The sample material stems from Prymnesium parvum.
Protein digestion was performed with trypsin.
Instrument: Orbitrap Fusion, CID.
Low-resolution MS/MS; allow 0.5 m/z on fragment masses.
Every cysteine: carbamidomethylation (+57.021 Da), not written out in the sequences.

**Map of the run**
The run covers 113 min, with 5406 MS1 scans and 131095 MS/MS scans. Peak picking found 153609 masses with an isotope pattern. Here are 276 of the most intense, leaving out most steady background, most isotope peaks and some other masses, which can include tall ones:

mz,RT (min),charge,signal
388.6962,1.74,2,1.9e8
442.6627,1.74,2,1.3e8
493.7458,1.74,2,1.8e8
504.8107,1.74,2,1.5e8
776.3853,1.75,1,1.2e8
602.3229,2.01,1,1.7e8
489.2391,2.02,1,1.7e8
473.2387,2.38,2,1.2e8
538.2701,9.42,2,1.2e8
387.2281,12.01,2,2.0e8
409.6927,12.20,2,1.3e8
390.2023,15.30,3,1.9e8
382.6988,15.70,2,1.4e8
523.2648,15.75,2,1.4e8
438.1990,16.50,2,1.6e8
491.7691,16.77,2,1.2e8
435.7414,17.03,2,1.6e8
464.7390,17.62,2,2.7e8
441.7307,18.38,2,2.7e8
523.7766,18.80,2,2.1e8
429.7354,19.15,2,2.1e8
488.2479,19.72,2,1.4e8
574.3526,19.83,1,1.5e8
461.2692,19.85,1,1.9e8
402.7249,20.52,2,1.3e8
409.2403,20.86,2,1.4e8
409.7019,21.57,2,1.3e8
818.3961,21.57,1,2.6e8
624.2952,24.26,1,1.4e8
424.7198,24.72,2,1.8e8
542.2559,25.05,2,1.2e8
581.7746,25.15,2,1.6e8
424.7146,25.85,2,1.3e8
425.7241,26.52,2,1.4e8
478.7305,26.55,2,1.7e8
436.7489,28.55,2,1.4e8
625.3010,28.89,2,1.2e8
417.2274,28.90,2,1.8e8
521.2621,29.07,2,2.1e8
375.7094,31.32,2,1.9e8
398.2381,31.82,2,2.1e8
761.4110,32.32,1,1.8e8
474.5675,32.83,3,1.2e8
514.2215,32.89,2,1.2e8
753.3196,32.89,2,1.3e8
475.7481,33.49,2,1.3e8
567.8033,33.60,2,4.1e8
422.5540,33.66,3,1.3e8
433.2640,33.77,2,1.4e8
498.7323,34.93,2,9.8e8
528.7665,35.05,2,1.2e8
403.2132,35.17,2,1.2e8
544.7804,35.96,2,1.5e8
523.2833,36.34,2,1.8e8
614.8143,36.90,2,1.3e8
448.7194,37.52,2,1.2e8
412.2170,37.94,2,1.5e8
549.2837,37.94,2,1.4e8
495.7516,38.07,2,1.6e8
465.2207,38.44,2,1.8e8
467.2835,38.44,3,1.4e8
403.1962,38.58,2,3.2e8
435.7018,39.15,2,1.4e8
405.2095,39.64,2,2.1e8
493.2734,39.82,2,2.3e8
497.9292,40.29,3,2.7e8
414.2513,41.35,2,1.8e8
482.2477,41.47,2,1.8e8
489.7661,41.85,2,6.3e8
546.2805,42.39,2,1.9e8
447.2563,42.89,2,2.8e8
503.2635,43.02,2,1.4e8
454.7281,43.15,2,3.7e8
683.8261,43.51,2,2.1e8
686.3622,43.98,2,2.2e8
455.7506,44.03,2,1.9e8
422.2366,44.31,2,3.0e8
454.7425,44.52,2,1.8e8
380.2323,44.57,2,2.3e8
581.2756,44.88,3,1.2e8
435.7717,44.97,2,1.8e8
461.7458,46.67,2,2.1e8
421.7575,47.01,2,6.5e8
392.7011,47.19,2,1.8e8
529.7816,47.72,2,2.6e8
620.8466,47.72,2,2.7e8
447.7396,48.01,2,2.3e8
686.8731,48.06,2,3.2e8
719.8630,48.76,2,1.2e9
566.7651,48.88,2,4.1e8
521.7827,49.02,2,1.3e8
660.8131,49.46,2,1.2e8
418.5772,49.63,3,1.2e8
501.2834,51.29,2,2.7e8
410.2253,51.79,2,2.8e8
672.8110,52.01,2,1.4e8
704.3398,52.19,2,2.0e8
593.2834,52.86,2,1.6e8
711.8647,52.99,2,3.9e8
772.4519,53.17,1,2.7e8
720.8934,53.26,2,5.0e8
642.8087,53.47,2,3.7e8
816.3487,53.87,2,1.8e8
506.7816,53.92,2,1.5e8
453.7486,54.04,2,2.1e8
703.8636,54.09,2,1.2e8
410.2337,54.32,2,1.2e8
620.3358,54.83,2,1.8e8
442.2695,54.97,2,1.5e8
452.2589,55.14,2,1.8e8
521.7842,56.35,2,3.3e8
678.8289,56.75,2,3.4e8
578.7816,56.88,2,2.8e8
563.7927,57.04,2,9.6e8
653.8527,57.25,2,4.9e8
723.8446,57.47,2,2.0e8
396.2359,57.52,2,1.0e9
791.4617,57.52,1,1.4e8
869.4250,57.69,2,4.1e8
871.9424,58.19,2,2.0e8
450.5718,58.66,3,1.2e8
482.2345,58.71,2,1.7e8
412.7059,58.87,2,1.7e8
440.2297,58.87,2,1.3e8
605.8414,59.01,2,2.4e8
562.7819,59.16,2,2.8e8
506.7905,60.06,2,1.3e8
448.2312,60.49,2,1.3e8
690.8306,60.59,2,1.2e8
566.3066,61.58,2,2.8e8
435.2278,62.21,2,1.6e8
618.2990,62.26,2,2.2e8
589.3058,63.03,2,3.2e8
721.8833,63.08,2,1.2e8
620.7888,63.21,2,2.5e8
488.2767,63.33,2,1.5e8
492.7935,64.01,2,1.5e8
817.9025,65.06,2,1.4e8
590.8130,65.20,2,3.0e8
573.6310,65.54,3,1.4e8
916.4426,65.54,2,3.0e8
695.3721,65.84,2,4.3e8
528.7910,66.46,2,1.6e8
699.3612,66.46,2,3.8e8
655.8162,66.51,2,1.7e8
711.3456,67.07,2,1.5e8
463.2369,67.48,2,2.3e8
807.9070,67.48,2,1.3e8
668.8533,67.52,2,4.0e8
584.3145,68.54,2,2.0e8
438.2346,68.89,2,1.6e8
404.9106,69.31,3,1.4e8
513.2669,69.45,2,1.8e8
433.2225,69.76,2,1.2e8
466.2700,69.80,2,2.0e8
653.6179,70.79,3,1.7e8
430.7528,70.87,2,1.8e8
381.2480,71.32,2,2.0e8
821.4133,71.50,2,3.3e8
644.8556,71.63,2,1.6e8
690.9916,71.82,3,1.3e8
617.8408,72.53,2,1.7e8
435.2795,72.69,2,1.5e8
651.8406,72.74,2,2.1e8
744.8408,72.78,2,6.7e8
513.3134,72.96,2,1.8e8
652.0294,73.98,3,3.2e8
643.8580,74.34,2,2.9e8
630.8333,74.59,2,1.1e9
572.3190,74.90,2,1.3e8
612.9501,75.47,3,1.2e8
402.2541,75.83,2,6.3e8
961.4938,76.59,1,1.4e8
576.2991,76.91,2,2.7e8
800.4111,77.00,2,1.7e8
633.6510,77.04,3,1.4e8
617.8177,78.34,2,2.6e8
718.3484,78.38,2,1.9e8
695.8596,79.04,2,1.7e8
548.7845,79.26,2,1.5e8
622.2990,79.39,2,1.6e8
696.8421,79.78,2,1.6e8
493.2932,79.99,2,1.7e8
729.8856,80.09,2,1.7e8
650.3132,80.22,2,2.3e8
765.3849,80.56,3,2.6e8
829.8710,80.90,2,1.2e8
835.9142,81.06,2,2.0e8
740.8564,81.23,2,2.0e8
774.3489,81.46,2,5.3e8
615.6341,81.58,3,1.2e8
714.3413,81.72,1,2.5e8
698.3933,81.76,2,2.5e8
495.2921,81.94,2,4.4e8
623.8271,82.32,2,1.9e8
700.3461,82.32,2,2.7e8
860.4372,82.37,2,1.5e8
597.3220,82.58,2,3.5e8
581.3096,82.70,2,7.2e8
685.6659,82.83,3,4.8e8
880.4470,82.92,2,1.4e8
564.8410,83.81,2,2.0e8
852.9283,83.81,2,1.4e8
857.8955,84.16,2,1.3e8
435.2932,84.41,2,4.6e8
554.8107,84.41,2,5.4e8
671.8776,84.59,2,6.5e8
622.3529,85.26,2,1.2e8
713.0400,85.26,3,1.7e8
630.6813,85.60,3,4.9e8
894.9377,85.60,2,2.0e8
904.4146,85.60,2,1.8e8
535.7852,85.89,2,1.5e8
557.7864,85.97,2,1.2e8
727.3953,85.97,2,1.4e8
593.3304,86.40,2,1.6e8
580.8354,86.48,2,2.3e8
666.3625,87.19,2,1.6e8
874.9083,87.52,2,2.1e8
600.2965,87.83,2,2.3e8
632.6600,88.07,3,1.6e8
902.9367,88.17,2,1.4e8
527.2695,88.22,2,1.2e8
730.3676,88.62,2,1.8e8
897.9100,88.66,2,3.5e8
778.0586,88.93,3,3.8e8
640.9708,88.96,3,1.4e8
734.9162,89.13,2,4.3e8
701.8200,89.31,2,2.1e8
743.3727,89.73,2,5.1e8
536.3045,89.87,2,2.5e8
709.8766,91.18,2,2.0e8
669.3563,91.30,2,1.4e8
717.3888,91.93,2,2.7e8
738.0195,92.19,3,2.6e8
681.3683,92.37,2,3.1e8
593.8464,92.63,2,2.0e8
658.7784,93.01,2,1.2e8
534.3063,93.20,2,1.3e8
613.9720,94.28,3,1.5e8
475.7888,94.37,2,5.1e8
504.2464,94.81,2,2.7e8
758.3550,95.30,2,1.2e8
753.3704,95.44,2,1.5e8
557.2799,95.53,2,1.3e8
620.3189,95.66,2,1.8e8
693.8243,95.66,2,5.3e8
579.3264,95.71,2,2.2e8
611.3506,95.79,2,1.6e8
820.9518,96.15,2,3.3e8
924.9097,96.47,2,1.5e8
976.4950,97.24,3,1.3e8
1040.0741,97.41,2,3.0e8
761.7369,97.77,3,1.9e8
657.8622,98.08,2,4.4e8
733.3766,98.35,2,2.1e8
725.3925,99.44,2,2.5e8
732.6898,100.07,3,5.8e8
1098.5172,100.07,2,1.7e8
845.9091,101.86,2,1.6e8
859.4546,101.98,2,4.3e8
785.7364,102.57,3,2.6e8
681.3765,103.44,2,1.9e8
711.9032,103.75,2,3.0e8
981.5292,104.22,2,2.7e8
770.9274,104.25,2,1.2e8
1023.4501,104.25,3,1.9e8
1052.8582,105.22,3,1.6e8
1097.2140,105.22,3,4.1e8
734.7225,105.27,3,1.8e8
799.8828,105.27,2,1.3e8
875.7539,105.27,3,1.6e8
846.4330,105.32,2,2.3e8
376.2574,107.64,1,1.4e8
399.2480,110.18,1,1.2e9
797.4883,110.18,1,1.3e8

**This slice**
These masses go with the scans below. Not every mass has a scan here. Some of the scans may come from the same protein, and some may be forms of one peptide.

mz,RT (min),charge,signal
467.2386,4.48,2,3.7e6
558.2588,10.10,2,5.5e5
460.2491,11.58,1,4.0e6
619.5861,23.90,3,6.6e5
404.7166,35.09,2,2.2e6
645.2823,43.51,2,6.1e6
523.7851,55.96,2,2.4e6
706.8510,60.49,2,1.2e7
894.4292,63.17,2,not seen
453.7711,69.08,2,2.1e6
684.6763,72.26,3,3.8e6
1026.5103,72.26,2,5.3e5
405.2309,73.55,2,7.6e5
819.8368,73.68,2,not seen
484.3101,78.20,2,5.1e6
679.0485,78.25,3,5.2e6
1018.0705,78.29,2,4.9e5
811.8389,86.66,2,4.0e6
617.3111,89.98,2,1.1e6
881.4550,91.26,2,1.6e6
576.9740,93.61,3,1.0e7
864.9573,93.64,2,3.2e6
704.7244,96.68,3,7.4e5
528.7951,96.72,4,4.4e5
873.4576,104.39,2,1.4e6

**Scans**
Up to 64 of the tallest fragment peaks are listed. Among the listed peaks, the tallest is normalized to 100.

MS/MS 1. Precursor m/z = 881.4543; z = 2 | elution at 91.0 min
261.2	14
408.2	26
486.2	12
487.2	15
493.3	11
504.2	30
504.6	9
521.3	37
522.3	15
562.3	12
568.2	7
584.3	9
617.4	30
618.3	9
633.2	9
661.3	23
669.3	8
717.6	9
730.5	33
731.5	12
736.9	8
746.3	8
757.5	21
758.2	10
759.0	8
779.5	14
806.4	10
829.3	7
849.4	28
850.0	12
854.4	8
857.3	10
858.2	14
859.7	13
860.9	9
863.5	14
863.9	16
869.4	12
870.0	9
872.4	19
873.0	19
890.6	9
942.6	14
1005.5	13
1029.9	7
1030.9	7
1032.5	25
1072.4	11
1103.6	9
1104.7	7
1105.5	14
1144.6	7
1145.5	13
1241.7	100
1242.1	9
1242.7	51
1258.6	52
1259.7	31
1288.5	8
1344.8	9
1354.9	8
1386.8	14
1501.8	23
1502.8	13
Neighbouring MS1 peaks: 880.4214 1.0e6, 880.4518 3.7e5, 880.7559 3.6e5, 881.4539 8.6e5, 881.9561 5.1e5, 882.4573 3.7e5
Assignment: LM[+15.9949]M[+15.9949]LPSDIVLIQDNK (prob. 99%)
From: Cytochrome c peroxidase, mitochondrial (AB1Y20_011687, A0AB34IJ87)
What each peak is:
y(11)	1241.7
b(11)	1258.6
b(4)	521.3
y(6)	730.5
b(11) 13C	1259.7
y(4)	504.2
y(5)	617.4
b(3)	408.2
b(9)	1032.5
y(13) or b(13)	1501.8
parent-18(2+)	872.4
b(4) 13C	522.3
y(4)-17	487.2
b(12)	1386.8
y(8)	942.6
b(2) or y(2)	261.2
b(10)	1145.5
y(4)-18	486.2
y(6) 13C	731.5
a(4)	493.3
b(5)	618.3
y(12)	1354.9
y(10)	1144.6

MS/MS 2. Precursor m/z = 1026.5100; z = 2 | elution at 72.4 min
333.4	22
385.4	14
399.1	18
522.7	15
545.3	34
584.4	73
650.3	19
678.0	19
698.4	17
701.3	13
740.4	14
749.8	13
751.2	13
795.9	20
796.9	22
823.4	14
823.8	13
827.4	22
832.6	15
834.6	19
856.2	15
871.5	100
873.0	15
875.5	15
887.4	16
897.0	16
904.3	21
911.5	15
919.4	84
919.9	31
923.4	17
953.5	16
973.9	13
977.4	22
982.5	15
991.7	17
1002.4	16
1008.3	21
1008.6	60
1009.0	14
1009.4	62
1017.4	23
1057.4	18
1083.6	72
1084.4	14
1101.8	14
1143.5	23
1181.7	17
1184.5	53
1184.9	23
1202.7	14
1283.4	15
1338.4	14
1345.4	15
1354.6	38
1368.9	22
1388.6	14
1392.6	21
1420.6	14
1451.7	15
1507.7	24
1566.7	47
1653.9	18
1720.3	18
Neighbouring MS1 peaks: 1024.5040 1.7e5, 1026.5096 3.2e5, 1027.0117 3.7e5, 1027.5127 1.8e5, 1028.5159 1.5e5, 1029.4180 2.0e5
Assignment: VDALSPDAVTPDGRLPDADK (prob. 99%)
From: Cytochrome c peroxidase, mitochondrial (AB1Y20_011687, A0AB34IJ87)
What each peak is:
y(8)	871.5
y(18)(2+)	919.4
y(10)	1083.6
y(11)	1184.5
y(15)	1566.7
y(13)	1354.6
y(5)	545.3
b(15)	1507.7
parent-18(2+)	1017.4
y(16)(2+)	827.4
y(3)	333.4
y(13)(2+)	678.0
b(4)	399.1
y(16)	1653.9
b(12)	1181.7
b(7)	698.4
y(12)	1283.4
y(14)-18	1451.7
y(10) 13C	1084.4
b(8)-18	751.2

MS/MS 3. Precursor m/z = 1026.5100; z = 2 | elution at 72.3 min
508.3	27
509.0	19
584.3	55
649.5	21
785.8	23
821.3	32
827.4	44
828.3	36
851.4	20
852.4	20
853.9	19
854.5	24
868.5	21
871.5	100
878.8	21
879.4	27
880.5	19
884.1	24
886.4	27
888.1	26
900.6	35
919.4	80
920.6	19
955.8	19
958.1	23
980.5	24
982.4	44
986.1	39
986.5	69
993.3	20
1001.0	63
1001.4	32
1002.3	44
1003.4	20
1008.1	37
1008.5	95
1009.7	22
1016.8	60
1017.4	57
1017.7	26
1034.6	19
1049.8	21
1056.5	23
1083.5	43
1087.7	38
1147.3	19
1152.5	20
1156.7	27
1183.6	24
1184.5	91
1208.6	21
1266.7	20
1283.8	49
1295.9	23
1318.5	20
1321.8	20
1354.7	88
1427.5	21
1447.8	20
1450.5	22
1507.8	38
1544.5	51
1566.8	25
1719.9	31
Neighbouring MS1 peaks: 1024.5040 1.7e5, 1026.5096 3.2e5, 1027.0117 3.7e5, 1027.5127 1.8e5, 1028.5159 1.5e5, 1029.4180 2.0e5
Same precursor as scan 2 and at about the same time. The peaks in common include that scan's y(8), y(10), y(11), y(12), y(13), y(15), y(16)(2+) and y(18)(2+).
Assignment: VDALSPDAVTPDGRLPDADK (prob. 99%)
From: Cytochrome c peroxidase, mitochondrial (AB1Y20_011687, A0AB34IJ87)
What each peak is:
y(8)	871.5
y(11)	1184.5
y(13)	1354.7
y(18)(2+)	919.4
y(9)	986.5
parent-18(2+)	1017.4
y(12)	1283.8
y(16)(2+)	827.4
y(10)	1083.5
b(15)	1507.8
b(17)	1719.9
y(15)	1566.8
y(17)(2+)	884.1
b(9)	868.5
y(12)-17	1266.7

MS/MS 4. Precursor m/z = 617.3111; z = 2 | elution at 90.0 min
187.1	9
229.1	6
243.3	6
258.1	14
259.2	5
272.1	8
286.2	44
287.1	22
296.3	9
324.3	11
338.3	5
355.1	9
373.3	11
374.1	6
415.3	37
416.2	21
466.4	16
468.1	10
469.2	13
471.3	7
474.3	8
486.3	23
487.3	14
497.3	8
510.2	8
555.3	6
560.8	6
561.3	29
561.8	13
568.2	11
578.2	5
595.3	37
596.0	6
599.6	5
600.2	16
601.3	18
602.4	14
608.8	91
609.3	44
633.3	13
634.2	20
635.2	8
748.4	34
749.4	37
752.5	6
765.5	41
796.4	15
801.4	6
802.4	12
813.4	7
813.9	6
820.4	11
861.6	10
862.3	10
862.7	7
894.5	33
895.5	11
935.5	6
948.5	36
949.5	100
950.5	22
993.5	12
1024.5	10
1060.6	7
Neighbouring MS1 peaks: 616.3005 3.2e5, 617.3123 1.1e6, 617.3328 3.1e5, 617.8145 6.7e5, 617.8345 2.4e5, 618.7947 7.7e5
Assignment: VWSIDFAPGGGK (prob. 98%)
From: RNA helicase (AB1Y20_012713, A0AB34IM75)
What each peak is:
b(2)	286.2
parent-17(2+)	609.3
y(5)	415.3
y(10)	948.5
y(8)	748.4
b(4) or y(6)	486.3
b(5)	601.3
a(2)	258.1
y(7)	633.3
y(6)-17 or b(4)-17	469.2
b(3)	373.3
y(9)	861.6
b(3)-18	355.1
y(2)-17	187.1
y(3)-18	243.3
b(7)-18	801.4

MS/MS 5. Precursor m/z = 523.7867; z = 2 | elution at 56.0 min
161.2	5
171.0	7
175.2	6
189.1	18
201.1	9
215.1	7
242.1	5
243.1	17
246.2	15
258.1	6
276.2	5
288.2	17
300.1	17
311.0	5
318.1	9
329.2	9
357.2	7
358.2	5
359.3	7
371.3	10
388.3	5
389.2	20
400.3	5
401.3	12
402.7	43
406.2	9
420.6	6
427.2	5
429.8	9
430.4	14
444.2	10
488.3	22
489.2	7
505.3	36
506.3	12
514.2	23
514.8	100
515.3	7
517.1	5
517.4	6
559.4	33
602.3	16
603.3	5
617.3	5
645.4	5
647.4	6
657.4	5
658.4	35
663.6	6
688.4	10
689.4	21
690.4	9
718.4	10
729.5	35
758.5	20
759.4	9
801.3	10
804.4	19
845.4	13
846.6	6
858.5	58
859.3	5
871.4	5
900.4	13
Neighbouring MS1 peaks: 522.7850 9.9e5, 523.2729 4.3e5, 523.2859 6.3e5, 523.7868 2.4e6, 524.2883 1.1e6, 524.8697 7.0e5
Assignment: STEAVEALVK (prob. 99%)
From: RNA helicase (AB1Y20_012713, A0AB34IM75)
What each peak is:
parent-18(2+)	514.8
y(8)	858.5
y(7)	729.5
y(6)	658.4
y(5)	559.4
b(5)	488.3
b(4)	389.2
b(2)	189.1
b(3)-18	300.1
y(2)	246.2
y(4)	430.4
b(9)	900.4
b(4)-18	371.3
b(8)	801.3
b(7)	688.4
b(3)	318.1
y(8)(2+)	429.8
b(2)-18	171.0
y(3)	359.3
b(5) 13C	489.2
a(2)	161.2
b(6)	617.3

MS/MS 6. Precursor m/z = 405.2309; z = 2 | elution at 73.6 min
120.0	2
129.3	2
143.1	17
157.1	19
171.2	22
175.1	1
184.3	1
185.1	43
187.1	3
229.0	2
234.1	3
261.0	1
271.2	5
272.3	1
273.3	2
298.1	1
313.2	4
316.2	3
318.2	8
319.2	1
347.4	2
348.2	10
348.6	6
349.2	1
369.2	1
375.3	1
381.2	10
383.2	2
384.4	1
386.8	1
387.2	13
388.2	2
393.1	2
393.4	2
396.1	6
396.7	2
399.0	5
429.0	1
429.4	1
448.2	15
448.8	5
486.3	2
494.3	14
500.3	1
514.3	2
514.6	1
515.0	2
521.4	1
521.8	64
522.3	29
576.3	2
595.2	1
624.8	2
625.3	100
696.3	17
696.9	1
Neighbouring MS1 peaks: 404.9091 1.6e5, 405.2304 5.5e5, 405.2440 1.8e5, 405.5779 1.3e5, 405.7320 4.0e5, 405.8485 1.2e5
Assignment: LAMLFSK (prob. 98%)
From: RNA helicase (AB1Y20_012713, A0AB34IM75)
What each peak is:
y(5)	625.3
b(2)	185.1
a(2)	157.1
y(6)	696.3
y(4)	494.3
y(3)	381.2
y(6)(2+)	348.6
y(5)(2+)	313.2
y(2)	234.1
b(3)	316.2
b(5)	576.3
F immonium	120.0

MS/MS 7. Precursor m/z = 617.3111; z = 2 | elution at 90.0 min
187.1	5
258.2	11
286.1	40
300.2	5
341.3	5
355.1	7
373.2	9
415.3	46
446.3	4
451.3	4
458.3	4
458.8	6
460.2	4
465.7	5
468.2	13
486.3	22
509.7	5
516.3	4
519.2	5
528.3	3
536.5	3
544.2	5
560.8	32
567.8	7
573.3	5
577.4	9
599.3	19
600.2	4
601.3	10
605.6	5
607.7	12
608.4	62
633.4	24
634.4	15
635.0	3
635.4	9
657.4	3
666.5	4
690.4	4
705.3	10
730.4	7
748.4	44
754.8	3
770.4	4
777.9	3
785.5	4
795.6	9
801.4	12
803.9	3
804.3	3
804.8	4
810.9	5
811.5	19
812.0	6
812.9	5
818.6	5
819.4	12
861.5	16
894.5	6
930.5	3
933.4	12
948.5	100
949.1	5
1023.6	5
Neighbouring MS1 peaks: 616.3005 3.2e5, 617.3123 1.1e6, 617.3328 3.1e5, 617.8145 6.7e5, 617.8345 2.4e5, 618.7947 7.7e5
Same precursor as scan 4 and at about the same time. The peaks in common include that scan's b(2), b(3), b(5), y(5), y(7), y(8), y(9) and y(10).
Assignment: VWSIDFAPGGGK (prob. 99%)
From: RNA helicase (AB1Y20_012713, A0AB34IM75)
What each peak is:
y(10)	948.5
parent-18(2+)	608.4
y(5)	415.3
y(8)	748.4
b(2)	286.1
y(7)	633.4
b(4) or y(6)	486.3
y(9)	861.5
b(4)-18	468.2
b(7)-18	801.4
b(7)	819.4
a(2)	258.2
b(5)	601.3
b(3)	373.2
y(11)(2+)	567.8
b(3)-18	355.1
y(4)-18	300.2
y(2)-17	187.1
a(5)	573.3
a(4)	458.3
y(10)-18	930.5

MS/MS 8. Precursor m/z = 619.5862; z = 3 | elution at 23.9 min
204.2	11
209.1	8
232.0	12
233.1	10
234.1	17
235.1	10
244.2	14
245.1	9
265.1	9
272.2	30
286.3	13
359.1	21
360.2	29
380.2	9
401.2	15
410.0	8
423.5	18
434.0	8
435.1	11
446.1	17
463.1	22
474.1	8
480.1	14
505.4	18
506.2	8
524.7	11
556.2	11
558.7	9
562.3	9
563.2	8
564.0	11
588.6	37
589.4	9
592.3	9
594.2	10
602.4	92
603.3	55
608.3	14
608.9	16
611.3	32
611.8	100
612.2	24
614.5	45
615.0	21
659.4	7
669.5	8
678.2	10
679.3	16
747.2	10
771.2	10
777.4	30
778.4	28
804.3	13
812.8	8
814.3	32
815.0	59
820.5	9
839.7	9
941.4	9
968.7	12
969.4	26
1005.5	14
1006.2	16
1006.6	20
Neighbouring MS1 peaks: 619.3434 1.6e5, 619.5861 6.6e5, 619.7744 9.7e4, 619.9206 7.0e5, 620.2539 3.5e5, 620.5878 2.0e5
Assignment: not identified

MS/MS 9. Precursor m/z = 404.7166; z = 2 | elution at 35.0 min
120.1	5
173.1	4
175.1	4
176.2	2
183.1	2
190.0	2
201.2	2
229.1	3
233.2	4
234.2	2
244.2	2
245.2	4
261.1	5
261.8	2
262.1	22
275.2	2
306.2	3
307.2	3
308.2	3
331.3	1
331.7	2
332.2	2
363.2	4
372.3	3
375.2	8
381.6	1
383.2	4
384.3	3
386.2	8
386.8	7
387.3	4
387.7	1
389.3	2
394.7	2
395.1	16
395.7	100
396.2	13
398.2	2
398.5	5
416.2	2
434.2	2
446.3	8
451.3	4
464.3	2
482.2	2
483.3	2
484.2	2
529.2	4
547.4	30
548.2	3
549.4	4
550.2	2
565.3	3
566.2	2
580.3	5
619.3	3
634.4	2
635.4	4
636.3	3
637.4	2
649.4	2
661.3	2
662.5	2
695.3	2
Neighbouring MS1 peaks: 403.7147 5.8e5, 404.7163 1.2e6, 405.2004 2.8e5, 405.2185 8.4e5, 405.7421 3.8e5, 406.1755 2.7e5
Assignment: FNTALSR (prob. 99%)
From: RNA helicase (AB1Y20_012713, A0AB34IM75)
What each peak is:
parent-18(2+)	395.7
y(5)	547.4
y(2) or b(2)	262.1
y(3)	375.2
y(4)	446.3
b(3)	363.2
y(1)	175.1
y(5) 13C	548.2
b(4)-18	416.2
b(4)	434.2
b(6)	634.4

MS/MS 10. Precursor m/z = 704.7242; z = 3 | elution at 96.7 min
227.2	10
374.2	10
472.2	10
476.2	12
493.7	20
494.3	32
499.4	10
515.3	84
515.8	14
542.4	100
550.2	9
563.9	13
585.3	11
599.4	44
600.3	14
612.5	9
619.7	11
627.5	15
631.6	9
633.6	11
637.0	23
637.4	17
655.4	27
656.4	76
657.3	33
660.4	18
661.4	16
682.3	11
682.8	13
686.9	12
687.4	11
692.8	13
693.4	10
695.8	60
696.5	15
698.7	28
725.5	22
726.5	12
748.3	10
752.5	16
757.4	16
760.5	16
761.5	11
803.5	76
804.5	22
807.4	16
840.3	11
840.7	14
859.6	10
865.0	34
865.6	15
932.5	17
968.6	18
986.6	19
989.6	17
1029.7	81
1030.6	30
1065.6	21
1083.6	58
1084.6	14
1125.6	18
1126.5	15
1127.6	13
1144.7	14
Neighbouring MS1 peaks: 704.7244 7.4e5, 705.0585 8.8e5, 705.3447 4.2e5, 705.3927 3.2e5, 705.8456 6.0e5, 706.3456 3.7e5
Assignment: AALKDLIDKDPEFGPTLLR (prob. 99%)
From: Cytochrome c peroxidase, mitochondrial (AB1Y20_011687, A0AB34IJ87)
What each peak is:
b(10)(2+)	542.4
y(9)(2+)	515.3
y(9)	1029.7
y(6)	656.4
y(7)	803.5
b(10)	1083.6
y(5)	599.4
y(15)(2+)	865.0
y(6) 13C	657.3
y(9) 13C	1030.6
b(12)(2+)	655.4
y(11)(2+)	637.0
b(7)	725.5
y(7) 13C	804.5
b(10)-18	1065.6
b(9)	968.6
y(8)	932.5
b(14)(2+)	757.4
y(14)(2+)	807.4
y(10)	1144.7
y(5) 13C	600.3
b(10) 13C	1084.6
b(7) 13C	726.5
b(5)	499.4
b(6)	612.5

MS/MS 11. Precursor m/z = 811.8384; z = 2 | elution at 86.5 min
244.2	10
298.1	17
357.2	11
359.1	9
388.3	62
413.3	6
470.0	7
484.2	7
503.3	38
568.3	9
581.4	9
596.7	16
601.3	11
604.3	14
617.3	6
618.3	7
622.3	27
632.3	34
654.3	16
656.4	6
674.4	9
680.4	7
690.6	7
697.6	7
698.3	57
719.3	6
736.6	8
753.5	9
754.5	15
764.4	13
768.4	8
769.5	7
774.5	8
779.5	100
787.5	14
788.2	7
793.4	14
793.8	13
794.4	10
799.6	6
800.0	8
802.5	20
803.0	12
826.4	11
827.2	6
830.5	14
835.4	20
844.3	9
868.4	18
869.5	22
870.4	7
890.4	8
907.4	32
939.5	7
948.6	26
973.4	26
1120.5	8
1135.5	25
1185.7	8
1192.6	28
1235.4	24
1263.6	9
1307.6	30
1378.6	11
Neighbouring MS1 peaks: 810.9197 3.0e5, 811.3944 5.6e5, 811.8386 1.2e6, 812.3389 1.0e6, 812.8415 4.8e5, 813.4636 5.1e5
Assignment: EWDGPMQFEDPSGK (prob. 99%)
From: Cytochrome c peroxidase, mitochondrial (AB1Y20_011687, A0AB34IJ87)
What each peak is:
y(7)	779.5
y(4)	388.3
b(6)-18	698.3
y(5)	503.3
y(6)	632.3
y(8)	907.4
y(12)	1307.6
y(11)	1192.6
b(8)-18	973.4
y(10)	1135.5
b(10)	1235.4
b(2)-18	298.1
y(12)(2+)	654.3
y(11)(2+)	596.7
parent-18(2+)	803.0
b(7)-18	826.4
b(7)	844.3
y(10)(2+) or b(5)-17	568.3
b(9)	1120.5
y(8)-17	890.4
b(3)-18	413.3

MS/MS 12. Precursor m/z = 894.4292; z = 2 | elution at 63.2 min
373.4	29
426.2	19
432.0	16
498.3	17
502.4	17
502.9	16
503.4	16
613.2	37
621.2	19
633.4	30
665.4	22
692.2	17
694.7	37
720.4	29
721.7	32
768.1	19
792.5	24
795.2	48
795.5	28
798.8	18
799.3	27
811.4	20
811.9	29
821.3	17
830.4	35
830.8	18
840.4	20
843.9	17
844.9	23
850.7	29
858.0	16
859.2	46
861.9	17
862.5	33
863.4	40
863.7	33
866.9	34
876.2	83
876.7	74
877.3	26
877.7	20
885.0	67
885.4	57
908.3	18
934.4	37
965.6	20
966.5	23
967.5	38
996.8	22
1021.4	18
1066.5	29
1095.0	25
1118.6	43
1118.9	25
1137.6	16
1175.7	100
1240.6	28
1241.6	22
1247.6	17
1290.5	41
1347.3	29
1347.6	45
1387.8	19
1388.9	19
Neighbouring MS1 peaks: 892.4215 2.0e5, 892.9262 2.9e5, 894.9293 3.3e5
Assignment: VVLEGDGPSAACEQISR (prob. 99%)
From: Mitochondrial fission process protein 1 (AB1Y20_020238, A0AB34JSX4)
What each peak is:
y(11)	1175.7
parent-18(2+)	885.0
y(13)	1347.6
y(10)	1118.6
y(12)	1290.5
y(7)	863.4
y(8)	934.4
b(6)	613.2
y(15)(2+)	795.5
y(6)	792.5
y(16)(2+)	844.9
y(9)	1021.4
b(5)	498.3

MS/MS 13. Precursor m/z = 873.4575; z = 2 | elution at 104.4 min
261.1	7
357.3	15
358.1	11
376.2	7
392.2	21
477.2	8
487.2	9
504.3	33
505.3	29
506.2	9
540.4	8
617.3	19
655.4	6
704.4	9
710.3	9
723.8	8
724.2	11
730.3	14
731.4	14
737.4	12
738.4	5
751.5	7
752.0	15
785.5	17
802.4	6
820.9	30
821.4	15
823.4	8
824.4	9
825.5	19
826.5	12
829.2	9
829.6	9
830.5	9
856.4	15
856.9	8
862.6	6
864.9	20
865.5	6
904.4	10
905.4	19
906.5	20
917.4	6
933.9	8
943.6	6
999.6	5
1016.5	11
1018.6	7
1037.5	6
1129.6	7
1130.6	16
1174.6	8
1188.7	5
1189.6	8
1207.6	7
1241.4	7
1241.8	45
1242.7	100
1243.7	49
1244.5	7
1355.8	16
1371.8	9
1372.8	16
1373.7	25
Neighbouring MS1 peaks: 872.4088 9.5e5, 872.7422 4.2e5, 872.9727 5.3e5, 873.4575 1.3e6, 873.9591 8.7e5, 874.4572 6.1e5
Compared with scan 1, the neutral mass is about 15.99 Da lighter. The peaks in common include scan 1's y(4), y(5), y(6) and y(11). Shifted by that mass: scan 1's b(3) to 392.2, b(4) to 505.3, b(9) to 1016.5, b(10) to 1129.6, b(11) to 1242.7.
Assignment: LMM[+15.9949]LPSDIVLIQDNK (prob. 90%); LM[+15.9949]MLPSDIVLIQDNK (prob. 5%)
From: Cytochrome c peroxidase, mitochondrial (AB1Y20_011687, A0AB34IJ87)
What each peak is (top candidate):
b(11)	1242.7
b(11) 13C	1243.7
y(11)	1241.8
y(4)	504.3
b(4)	505.3
b(3)	392.2
y(5)	617.3
y(6)	730.3
b(9)	1016.5
b(4) 13C	506.2
y(4)-17 or b(4)-18	487.2
y(7)	829.6
a(4)	477.2
y(3)	376.2
b(10)	1129.6
y(2)	261.1
y(13)(2+)	751.5
b(8)	917.4

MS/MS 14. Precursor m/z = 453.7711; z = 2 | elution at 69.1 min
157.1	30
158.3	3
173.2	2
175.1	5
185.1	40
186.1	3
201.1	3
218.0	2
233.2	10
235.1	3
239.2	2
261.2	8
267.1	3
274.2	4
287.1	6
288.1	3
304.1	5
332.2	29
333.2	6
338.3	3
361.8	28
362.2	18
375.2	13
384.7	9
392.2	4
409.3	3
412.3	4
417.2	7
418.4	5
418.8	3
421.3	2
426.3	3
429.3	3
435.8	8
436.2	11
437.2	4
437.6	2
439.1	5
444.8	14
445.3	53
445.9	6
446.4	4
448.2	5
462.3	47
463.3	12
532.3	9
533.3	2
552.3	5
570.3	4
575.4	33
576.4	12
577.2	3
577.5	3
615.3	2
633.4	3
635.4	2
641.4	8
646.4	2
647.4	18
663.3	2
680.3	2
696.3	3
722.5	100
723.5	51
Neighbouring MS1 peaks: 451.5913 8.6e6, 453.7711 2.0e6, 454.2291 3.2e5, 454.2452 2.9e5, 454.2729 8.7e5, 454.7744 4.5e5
Assignment: ALFISTVR (prob. 99%)
From: RNA helicase (AB1Y20_012713, A0AB34IM75)
What each peak is:
y(6)	722.5
y(6) 13C	723.5
y(4)	462.3
b(2)	185.1
y(5)	575.4
a(2) or y(1)-18	157.1
b(3)	332.2
y(6)(2+)	361.8
parent-18(2+)	444.8
y(3)	375.2
y(5) 13C	576.4
y(4) 13C	463.3
b(5)	532.3
y(1)	175.1
y(2)	274.2
b(6)	633.4
b(5) 13C	533.3
b(6)-18	615.3

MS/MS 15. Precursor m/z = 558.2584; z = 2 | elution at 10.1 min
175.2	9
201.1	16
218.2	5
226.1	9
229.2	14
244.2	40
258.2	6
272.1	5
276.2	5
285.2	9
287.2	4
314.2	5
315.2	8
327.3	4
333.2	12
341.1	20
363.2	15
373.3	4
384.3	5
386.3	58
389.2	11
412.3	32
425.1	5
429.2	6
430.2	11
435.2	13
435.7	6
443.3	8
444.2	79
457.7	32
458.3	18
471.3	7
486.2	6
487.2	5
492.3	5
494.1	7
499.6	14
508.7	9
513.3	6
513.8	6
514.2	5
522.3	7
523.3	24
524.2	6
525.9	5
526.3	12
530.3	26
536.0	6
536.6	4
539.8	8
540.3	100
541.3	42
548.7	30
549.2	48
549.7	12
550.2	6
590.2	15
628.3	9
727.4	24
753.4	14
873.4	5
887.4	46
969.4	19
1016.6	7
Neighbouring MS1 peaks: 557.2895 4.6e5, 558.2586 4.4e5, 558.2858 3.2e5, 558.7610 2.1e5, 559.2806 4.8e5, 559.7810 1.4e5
Assignment: VECHNLSEK (prob. 99%)
From: RNA helicase (AB1Y20_012713, A0AB34IM75)
What each peak is:
y(7)(2+)	444.2
parent-18(2+)	549.2
y(7)	887.4
y(6)	727.4
b(8)	969.4
y(4)-18	458.3
a(2)	201.1
y(5)	590.2
y(3)	363.2
b(6)	753.4
b(2)	229.2
y(7)-18(2+)	435.2
b(4)	526.3
b(3)	389.2
y(8)(2+)	508.7
y(8)	1016.6
y(2)-18	258.2
y(2)	276.2

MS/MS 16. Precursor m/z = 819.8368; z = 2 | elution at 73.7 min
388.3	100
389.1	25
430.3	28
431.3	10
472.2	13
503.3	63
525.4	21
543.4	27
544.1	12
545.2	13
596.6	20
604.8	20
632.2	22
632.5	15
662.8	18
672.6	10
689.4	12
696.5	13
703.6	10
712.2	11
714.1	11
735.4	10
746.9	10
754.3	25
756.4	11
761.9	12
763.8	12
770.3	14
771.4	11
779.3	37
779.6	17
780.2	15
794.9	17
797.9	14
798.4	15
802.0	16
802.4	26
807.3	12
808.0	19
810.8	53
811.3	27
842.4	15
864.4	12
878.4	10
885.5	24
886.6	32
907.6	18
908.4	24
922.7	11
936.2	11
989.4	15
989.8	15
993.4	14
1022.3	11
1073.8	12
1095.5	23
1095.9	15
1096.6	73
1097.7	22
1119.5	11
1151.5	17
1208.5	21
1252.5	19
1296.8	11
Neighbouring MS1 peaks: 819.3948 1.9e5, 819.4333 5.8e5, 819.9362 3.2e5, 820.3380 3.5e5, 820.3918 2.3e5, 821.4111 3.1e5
Against scan 11, the neutral mass is about 16.00 Da heavier. Shared peaks include scan 11's y(4), y(5), y(6), y(7) and y(8). Shifted by that mass, divided by the ion's charge: scan 11's y(10) to 1151.5, y(11) to 1208.5, y(11)(2+) to 604.8.
Assignment: EWDGPM[+15.9949]QFEDPSGK (prob. 99%)
From: Cytochrome c peroxidase, mitochondrial (AB1Y20_011687, A0AB34IJ87)
What each peak is:
y(4)	388.3
y(5)	503.3
parent-18(2+)	810.8
y(7)	779.3
y(4) 13C	389.1
y(6)	632.2
y(11)	1208.5
y(11)(2+)	604.8
y(8)	907.6
y(10)	1151.5
b(8)-18	989.4
b(7)-18	842.4
b(6)-18	714.1
b(9)-17	1119.5

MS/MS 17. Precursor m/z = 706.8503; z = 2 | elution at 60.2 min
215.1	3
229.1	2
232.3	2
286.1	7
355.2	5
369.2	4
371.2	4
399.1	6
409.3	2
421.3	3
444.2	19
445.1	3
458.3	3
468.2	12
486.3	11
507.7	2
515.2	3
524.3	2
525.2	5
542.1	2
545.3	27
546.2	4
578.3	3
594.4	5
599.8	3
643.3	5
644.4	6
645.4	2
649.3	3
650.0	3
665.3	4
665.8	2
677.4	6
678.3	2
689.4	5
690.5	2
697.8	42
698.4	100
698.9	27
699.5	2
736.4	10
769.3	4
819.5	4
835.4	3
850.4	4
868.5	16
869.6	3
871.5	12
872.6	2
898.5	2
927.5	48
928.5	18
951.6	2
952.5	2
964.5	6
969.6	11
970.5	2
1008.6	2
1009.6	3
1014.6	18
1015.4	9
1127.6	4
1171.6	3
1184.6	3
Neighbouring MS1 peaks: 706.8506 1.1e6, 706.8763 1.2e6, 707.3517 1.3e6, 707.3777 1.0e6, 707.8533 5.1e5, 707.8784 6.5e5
Against scan 2, the neutral mass is about 639.32 Da lighter. Shifted by that mass: that scan's b(15) to 868.5 (b(9) here), y(8) to 232.3 (y(2) here), y(10) to 444.2 (y(4) here), y(11) to 545.3 (y(5) here), y(12) to 644.4 (y(6) here).
Assignment: VDALSPDAVTPDGR (prob. 99%)
From: Cytochrome c peroxidase, mitochondrial (AB1Y20_011687, A0AB34IJ87)
What each peak is:
y(9)	927.5
parent-18(2+)	697.8
y(5)	545.3
y(4)	444.2
y(10)	1014.6
y(9) 13C	928.5
b(9)	868.5
b(5)-18	468.2
b(5)	486.3
b(10)	969.6
y(10) 13C	1015.4
b(3)	286.1
y(6)	644.4
y(5) 13C	546.2
a(4)	371.2
b(9)-18	850.4
y(11)	1127.6
b(8)	769.3
y(4) 13C	445.1
b(2)	215.1
b(9) 13C	869.6
a(5)	458.3
b(10)-18	951.6
y(2)	232.3
b(10) 13C	970.5
y(6) 13C	645.4

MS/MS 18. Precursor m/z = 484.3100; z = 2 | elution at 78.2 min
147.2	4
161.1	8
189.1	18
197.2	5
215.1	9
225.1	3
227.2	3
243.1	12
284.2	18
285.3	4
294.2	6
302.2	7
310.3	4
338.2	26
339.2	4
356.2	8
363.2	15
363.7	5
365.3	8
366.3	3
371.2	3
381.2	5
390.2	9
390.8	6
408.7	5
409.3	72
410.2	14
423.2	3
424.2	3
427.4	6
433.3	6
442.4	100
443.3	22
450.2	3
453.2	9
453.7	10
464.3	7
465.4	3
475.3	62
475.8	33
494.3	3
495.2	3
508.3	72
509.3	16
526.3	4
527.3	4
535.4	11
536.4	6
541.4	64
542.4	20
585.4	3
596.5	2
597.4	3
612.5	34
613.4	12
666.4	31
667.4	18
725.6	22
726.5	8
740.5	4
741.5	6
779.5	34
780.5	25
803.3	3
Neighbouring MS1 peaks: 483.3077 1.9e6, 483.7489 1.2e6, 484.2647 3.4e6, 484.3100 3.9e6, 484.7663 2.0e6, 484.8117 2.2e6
Assignment: ELLAVPVVK (prob. 99%)
From: proline--tRNA ligase (AB1Y20_020941, A0AB34JKN1)
What each peak is:
y(4)	442.4
b(4)-18	409.3
b(5)-18	508.3
y(5)	541.4
parent-18(2+)	475.3
y(6)	612.5
b(3)-18	338.2
y(7)	725.6
y(4) 13C	443.3
y(5) 13C	542.4
b(5)-18 13C	509.3
y(7)(2+)	363.2
b(4)-18 13C	410.2
b(2)	243.1
y(6) 13C	613.4
a(2)	215.1
y(7) 13C	726.5
b(3)	356.2
b(4)	427.4
b(5)	526.3
y(1)	147.2
b(2)-18	225.1

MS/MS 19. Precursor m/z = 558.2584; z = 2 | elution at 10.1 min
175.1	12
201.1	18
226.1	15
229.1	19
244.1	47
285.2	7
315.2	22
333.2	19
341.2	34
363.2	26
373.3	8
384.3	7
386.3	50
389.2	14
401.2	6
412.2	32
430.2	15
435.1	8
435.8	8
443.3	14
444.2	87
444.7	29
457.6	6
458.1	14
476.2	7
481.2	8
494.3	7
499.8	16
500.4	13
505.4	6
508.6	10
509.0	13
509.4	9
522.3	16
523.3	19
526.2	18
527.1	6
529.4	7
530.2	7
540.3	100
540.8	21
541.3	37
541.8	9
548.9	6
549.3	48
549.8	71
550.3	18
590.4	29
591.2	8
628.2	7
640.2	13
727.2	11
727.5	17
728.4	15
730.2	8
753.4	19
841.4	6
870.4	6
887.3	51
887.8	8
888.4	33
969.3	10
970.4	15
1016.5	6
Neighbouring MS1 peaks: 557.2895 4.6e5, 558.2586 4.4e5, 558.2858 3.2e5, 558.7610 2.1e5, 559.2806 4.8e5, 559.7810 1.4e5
The same precursor as scan 15 and at about the same time. Recurring here: that scan's b(6), y(3), y(5), y(6), y(7), y(7)(2+), y(8) and y(8)(2+).
Assignment: VECHNLSEK (prob. 99%)
From: RNA helicase (AB1Y20_012713, A0AB34IM75)
What each peak is:
y(7)(2+)	444.2
y(7)	887.3
parent-18(2+)	549.3
y(5)	590.4
y(3)	363.2
b(2)	229.1
b(6)	753.4
b(4)	526.2
a(2)	201.1
y(6)	727.5
b(3)	389.2
y(8)(2+)	509.0
b(5)	640.2
y(5) 13C	591.2
y(8)	1016.5
y(7)-17	870.4
b(4) 13C	527.1

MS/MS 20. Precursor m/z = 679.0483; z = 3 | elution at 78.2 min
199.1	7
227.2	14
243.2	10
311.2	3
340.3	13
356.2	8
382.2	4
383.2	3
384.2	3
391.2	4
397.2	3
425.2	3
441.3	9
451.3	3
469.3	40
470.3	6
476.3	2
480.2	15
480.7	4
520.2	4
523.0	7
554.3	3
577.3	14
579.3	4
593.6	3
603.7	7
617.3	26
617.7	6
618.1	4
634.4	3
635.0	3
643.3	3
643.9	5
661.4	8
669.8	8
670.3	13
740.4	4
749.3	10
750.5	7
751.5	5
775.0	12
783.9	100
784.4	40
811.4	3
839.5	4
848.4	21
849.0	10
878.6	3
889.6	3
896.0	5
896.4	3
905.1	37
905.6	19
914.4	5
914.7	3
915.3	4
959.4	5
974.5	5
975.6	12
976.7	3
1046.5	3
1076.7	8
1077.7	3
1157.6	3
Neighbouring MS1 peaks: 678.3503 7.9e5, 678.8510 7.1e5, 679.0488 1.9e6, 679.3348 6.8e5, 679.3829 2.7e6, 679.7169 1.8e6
Assignment: LLLEPIAKPTPIATGESER (prob. 99%)
From: RNA helicase (AB1Y20_012713, A0AB34IM75)
What each peak is:
y(15)(2+)	783.9
b(4)	469.3
y(17)(2+)	905.1
y(16)(2+)	848.4
y(9)(2+)	480.2
y(5)	577.3
b(2)	227.2
b(3)	340.3
y(15)-18(2+)	775.0
b(9)	975.6
y(7)	749.3
a(4)	441.3
b(6)-18 or y(6)-17	661.4
b(10)	1076.7
a(2)	199.1
b(4) 13C	470.3
y(9)	959.4
y(3)	391.2
y(11)(2+)	579.3
y(4)	520.2
y(16)-18(2+)	839.5
b(10) 13C	1077.7
b(9) 13C	976.7
y(12)(2+)	643.3
y(11)	1157.6
b(8)	878.6

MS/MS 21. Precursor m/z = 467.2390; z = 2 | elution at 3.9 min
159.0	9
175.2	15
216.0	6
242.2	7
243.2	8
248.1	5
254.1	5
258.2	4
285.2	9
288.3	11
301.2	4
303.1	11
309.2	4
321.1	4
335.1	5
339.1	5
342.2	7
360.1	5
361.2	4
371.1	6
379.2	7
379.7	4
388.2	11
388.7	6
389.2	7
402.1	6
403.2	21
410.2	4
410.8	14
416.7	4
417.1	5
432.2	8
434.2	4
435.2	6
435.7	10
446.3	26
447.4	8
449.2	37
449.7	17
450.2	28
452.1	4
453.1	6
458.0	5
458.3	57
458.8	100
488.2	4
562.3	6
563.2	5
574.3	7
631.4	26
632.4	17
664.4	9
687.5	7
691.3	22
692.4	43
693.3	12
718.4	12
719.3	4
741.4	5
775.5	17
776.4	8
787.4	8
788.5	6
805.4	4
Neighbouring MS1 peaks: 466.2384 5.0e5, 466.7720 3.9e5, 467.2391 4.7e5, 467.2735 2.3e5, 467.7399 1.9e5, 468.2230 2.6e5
Assignment: TGGSGQGTIR (prob. 99%)
From: Cytochrome c peroxidase, mitochondrial (AB1Y20_011687, A0AB34IJ87)
What each peak is:
parent-18(2+)	458.3
y(4)	446.3
y(6)	631.4
y(8)	775.5
y(1)	175.2
y(7)	718.4
b(4)	303.1
y(8)(2+)	388.2
y(2)	288.3
b(2)	159.0
b(4)-18	285.2
y(4) 13C	447.4
y(8) 13C	776.4
y(5)	574.3
b(5)-18	342.2
b(3)	216.0
b(9)-18	741.4
y(9)(2+)	416.7
b(6)	488.2
y(7) 13C	719.3

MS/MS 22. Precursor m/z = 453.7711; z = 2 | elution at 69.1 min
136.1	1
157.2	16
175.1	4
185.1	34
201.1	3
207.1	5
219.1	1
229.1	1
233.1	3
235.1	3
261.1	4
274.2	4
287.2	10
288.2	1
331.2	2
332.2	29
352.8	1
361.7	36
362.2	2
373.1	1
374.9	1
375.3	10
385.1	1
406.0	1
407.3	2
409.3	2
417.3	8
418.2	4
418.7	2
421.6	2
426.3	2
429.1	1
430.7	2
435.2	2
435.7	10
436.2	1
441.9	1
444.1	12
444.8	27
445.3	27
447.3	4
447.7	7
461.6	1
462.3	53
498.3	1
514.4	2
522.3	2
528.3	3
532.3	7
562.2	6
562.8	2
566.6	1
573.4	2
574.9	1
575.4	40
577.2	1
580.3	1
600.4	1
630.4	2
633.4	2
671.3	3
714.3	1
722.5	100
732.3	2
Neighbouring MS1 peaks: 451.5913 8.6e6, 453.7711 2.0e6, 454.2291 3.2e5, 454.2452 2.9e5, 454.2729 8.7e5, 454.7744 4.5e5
The same precursor as scan 14 and at about the same time. Recurring here: scan 14's b(5), y(1), y(2), y(3), y(4), y(5), y(6) and y(6)(2+).
Assignment: ALFISTVR (prob. 99%)
From: RNA helicase (AB1Y20_012713, A0AB34IM75)
What each peak is:
y(6)	722.5
y(4)	462.3
y(5)	575.4
y(6)(2+)	361.7
b(2)	185.1
b(3)	332.2
parent-18(2+)	444.8
a(2) or y(1)-18	157.2
y(3)	375.3
a(4)	417.3
b(5)	532.3
y(2)	274.2
y(1)	175.1
y(7)-18(2+)	409.3

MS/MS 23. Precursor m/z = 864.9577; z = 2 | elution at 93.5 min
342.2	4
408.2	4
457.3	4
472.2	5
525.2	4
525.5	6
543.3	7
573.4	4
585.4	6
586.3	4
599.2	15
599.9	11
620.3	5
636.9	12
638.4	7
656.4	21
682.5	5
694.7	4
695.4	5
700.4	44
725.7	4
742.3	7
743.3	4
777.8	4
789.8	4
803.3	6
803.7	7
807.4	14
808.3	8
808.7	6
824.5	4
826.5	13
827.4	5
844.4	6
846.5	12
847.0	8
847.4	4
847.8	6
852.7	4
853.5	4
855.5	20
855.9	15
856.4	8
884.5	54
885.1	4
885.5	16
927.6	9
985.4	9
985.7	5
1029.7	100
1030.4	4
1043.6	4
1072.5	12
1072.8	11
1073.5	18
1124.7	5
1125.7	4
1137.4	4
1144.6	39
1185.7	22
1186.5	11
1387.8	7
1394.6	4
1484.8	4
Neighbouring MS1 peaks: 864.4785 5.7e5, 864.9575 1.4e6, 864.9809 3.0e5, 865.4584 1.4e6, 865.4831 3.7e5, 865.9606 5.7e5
Relative to scan 10, this peptide measures about 383.25 Da lighter. Shared peaks include that scan's y(6), y(9), y(10), y(11)(2+) and y(14)(2+). Shifted by that mass: that scan's b(7) to 342.2 (b(3) here), b(9) to 585.4 (b(5) here), b(10) to 700.4 (b(6) here).
Assignment: DLIDKDPEFGPTLLR (prob. 99%)
From: Cytochrome c peroxidase, mitochondrial (AB1Y20_011687, A0AB34IJ87)
What each peak is:
y(9)	1029.7
b(6)	700.4
y(10)	1144.6
y(6)	656.4
b(9)	1073.5
parent-18(2+)	855.9
y(14)(2+)	807.4
y(11)(2+)	636.9
y(6)-18	638.4
y(12)	1387.8
b(5)	585.4
b(4)	457.3
b(3)	342.2

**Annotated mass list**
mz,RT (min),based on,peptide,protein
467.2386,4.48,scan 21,TGGSGQGTIR,"Cytochrome c peroxidase, mitochondrial (A0AB34IJ87)"
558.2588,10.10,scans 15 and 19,VECHNLSEK,RNA helicase (A0AB34IM75)
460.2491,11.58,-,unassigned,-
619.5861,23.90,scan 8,unassigned,-
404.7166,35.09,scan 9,FNTALSR,RNA helicase (A0AB34IM75)
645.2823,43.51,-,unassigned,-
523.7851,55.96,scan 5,STEAVEALVK,RNA helicase (A0AB34IM75)
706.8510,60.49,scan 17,VDALSPDAVTPDGR,"Cytochrome c peroxidase, mitochondrial (A0AB34IJ87)"
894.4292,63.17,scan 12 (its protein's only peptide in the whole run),VVLEGDGPSAACEQISR,Mitochondrial fission process protein 1 (A0AB34JSX4) (rests on one peptide)
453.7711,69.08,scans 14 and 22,ALFISTVR,RNA helicase (A0AB34IM75)
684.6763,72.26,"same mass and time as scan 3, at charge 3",VDALSPDAVTPDGRLPDADK,"Cytochrome c peroxidase, mitochondrial (A0AB34IJ87)"
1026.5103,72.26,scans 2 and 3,VDALSPDAVTPDGRLPDADK,"Cytochrome c peroxidase, mitochondrial (A0AB34IJ87)"
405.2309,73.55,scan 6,LAMLFSK,RNA helicase (A0AB34IM75)
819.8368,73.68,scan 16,EWDGPM[+15.9949]QFEDPSGK,"Cytochrome c peroxidase, mitochondrial (A0AB34IJ87)"
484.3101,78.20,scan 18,ELLAVPVVK,proline--tRNA ligase (A0AB34JKN1)
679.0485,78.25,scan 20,LLLEPIAKPTPIATGESER,RNA helicase (A0AB34IM75)
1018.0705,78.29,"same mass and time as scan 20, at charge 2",LLLEPIAKPTPIATGESER,RNA helicase (A0AB34IM75)
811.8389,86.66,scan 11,EWDGPMQFEDPSGK,"Cytochrome c peroxidase, mitochondrial (A0AB34IJ87)"
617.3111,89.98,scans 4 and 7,VWSIDFAPGGGK,RNA helicase (A0AB34IM75)
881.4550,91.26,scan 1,LM[+15.9949]M[+15.9949]LPSDIVLIQDNK,"Cytochrome c peroxidase, mitochondrial (A0AB34IJ87)"
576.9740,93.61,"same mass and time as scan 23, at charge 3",DLIDKDPEFGPTLLR,"Cytochrome c peroxidase, mitochondrial (A0AB34IJ87)"
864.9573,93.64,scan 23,DLIDKDPEFGPTLLR,"Cytochrome c peroxidase, mitochondrial (A0AB34IJ87)"
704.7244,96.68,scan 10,AALKDLIDKDPEFGPTLLR,"Cytochrome c peroxidase, mitochondrial (A0AB34IJ87)"
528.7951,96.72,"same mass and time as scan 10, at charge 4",AALKDLIDKDPEFGPTLLR,"Cytochrome c peroxidase, mitochondrial (A0AB34IJ87)"
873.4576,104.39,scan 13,LMM[+15.9949]LPSDIVLIQDNK (site uncertain),"Cytochrome c peroxidase, mitochondrial (A0AB34IJ87)"

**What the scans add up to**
- Scans 1, 2, 3, 10, 11, 13, 16, 17, 21 and 23: 7 peptides of Cytochrome c peroxidase, mitochondrial (AB1Y20_011687, A0AB34IJ87). These scans cover residues 57-75, 90-99, 158-177 and 249-277 of its 317 residues.
- Scans 4, 5, 6, 7, 9, 14, 15, 19, 20 and 22: 7 peptides of RNA helicase (AB1Y20_012713, A0AB34IM75). These scans cover residues 47-58, 65-74, 105-111, 369-377, 525-543, 867-874 and 897-903 of its 1180 residues.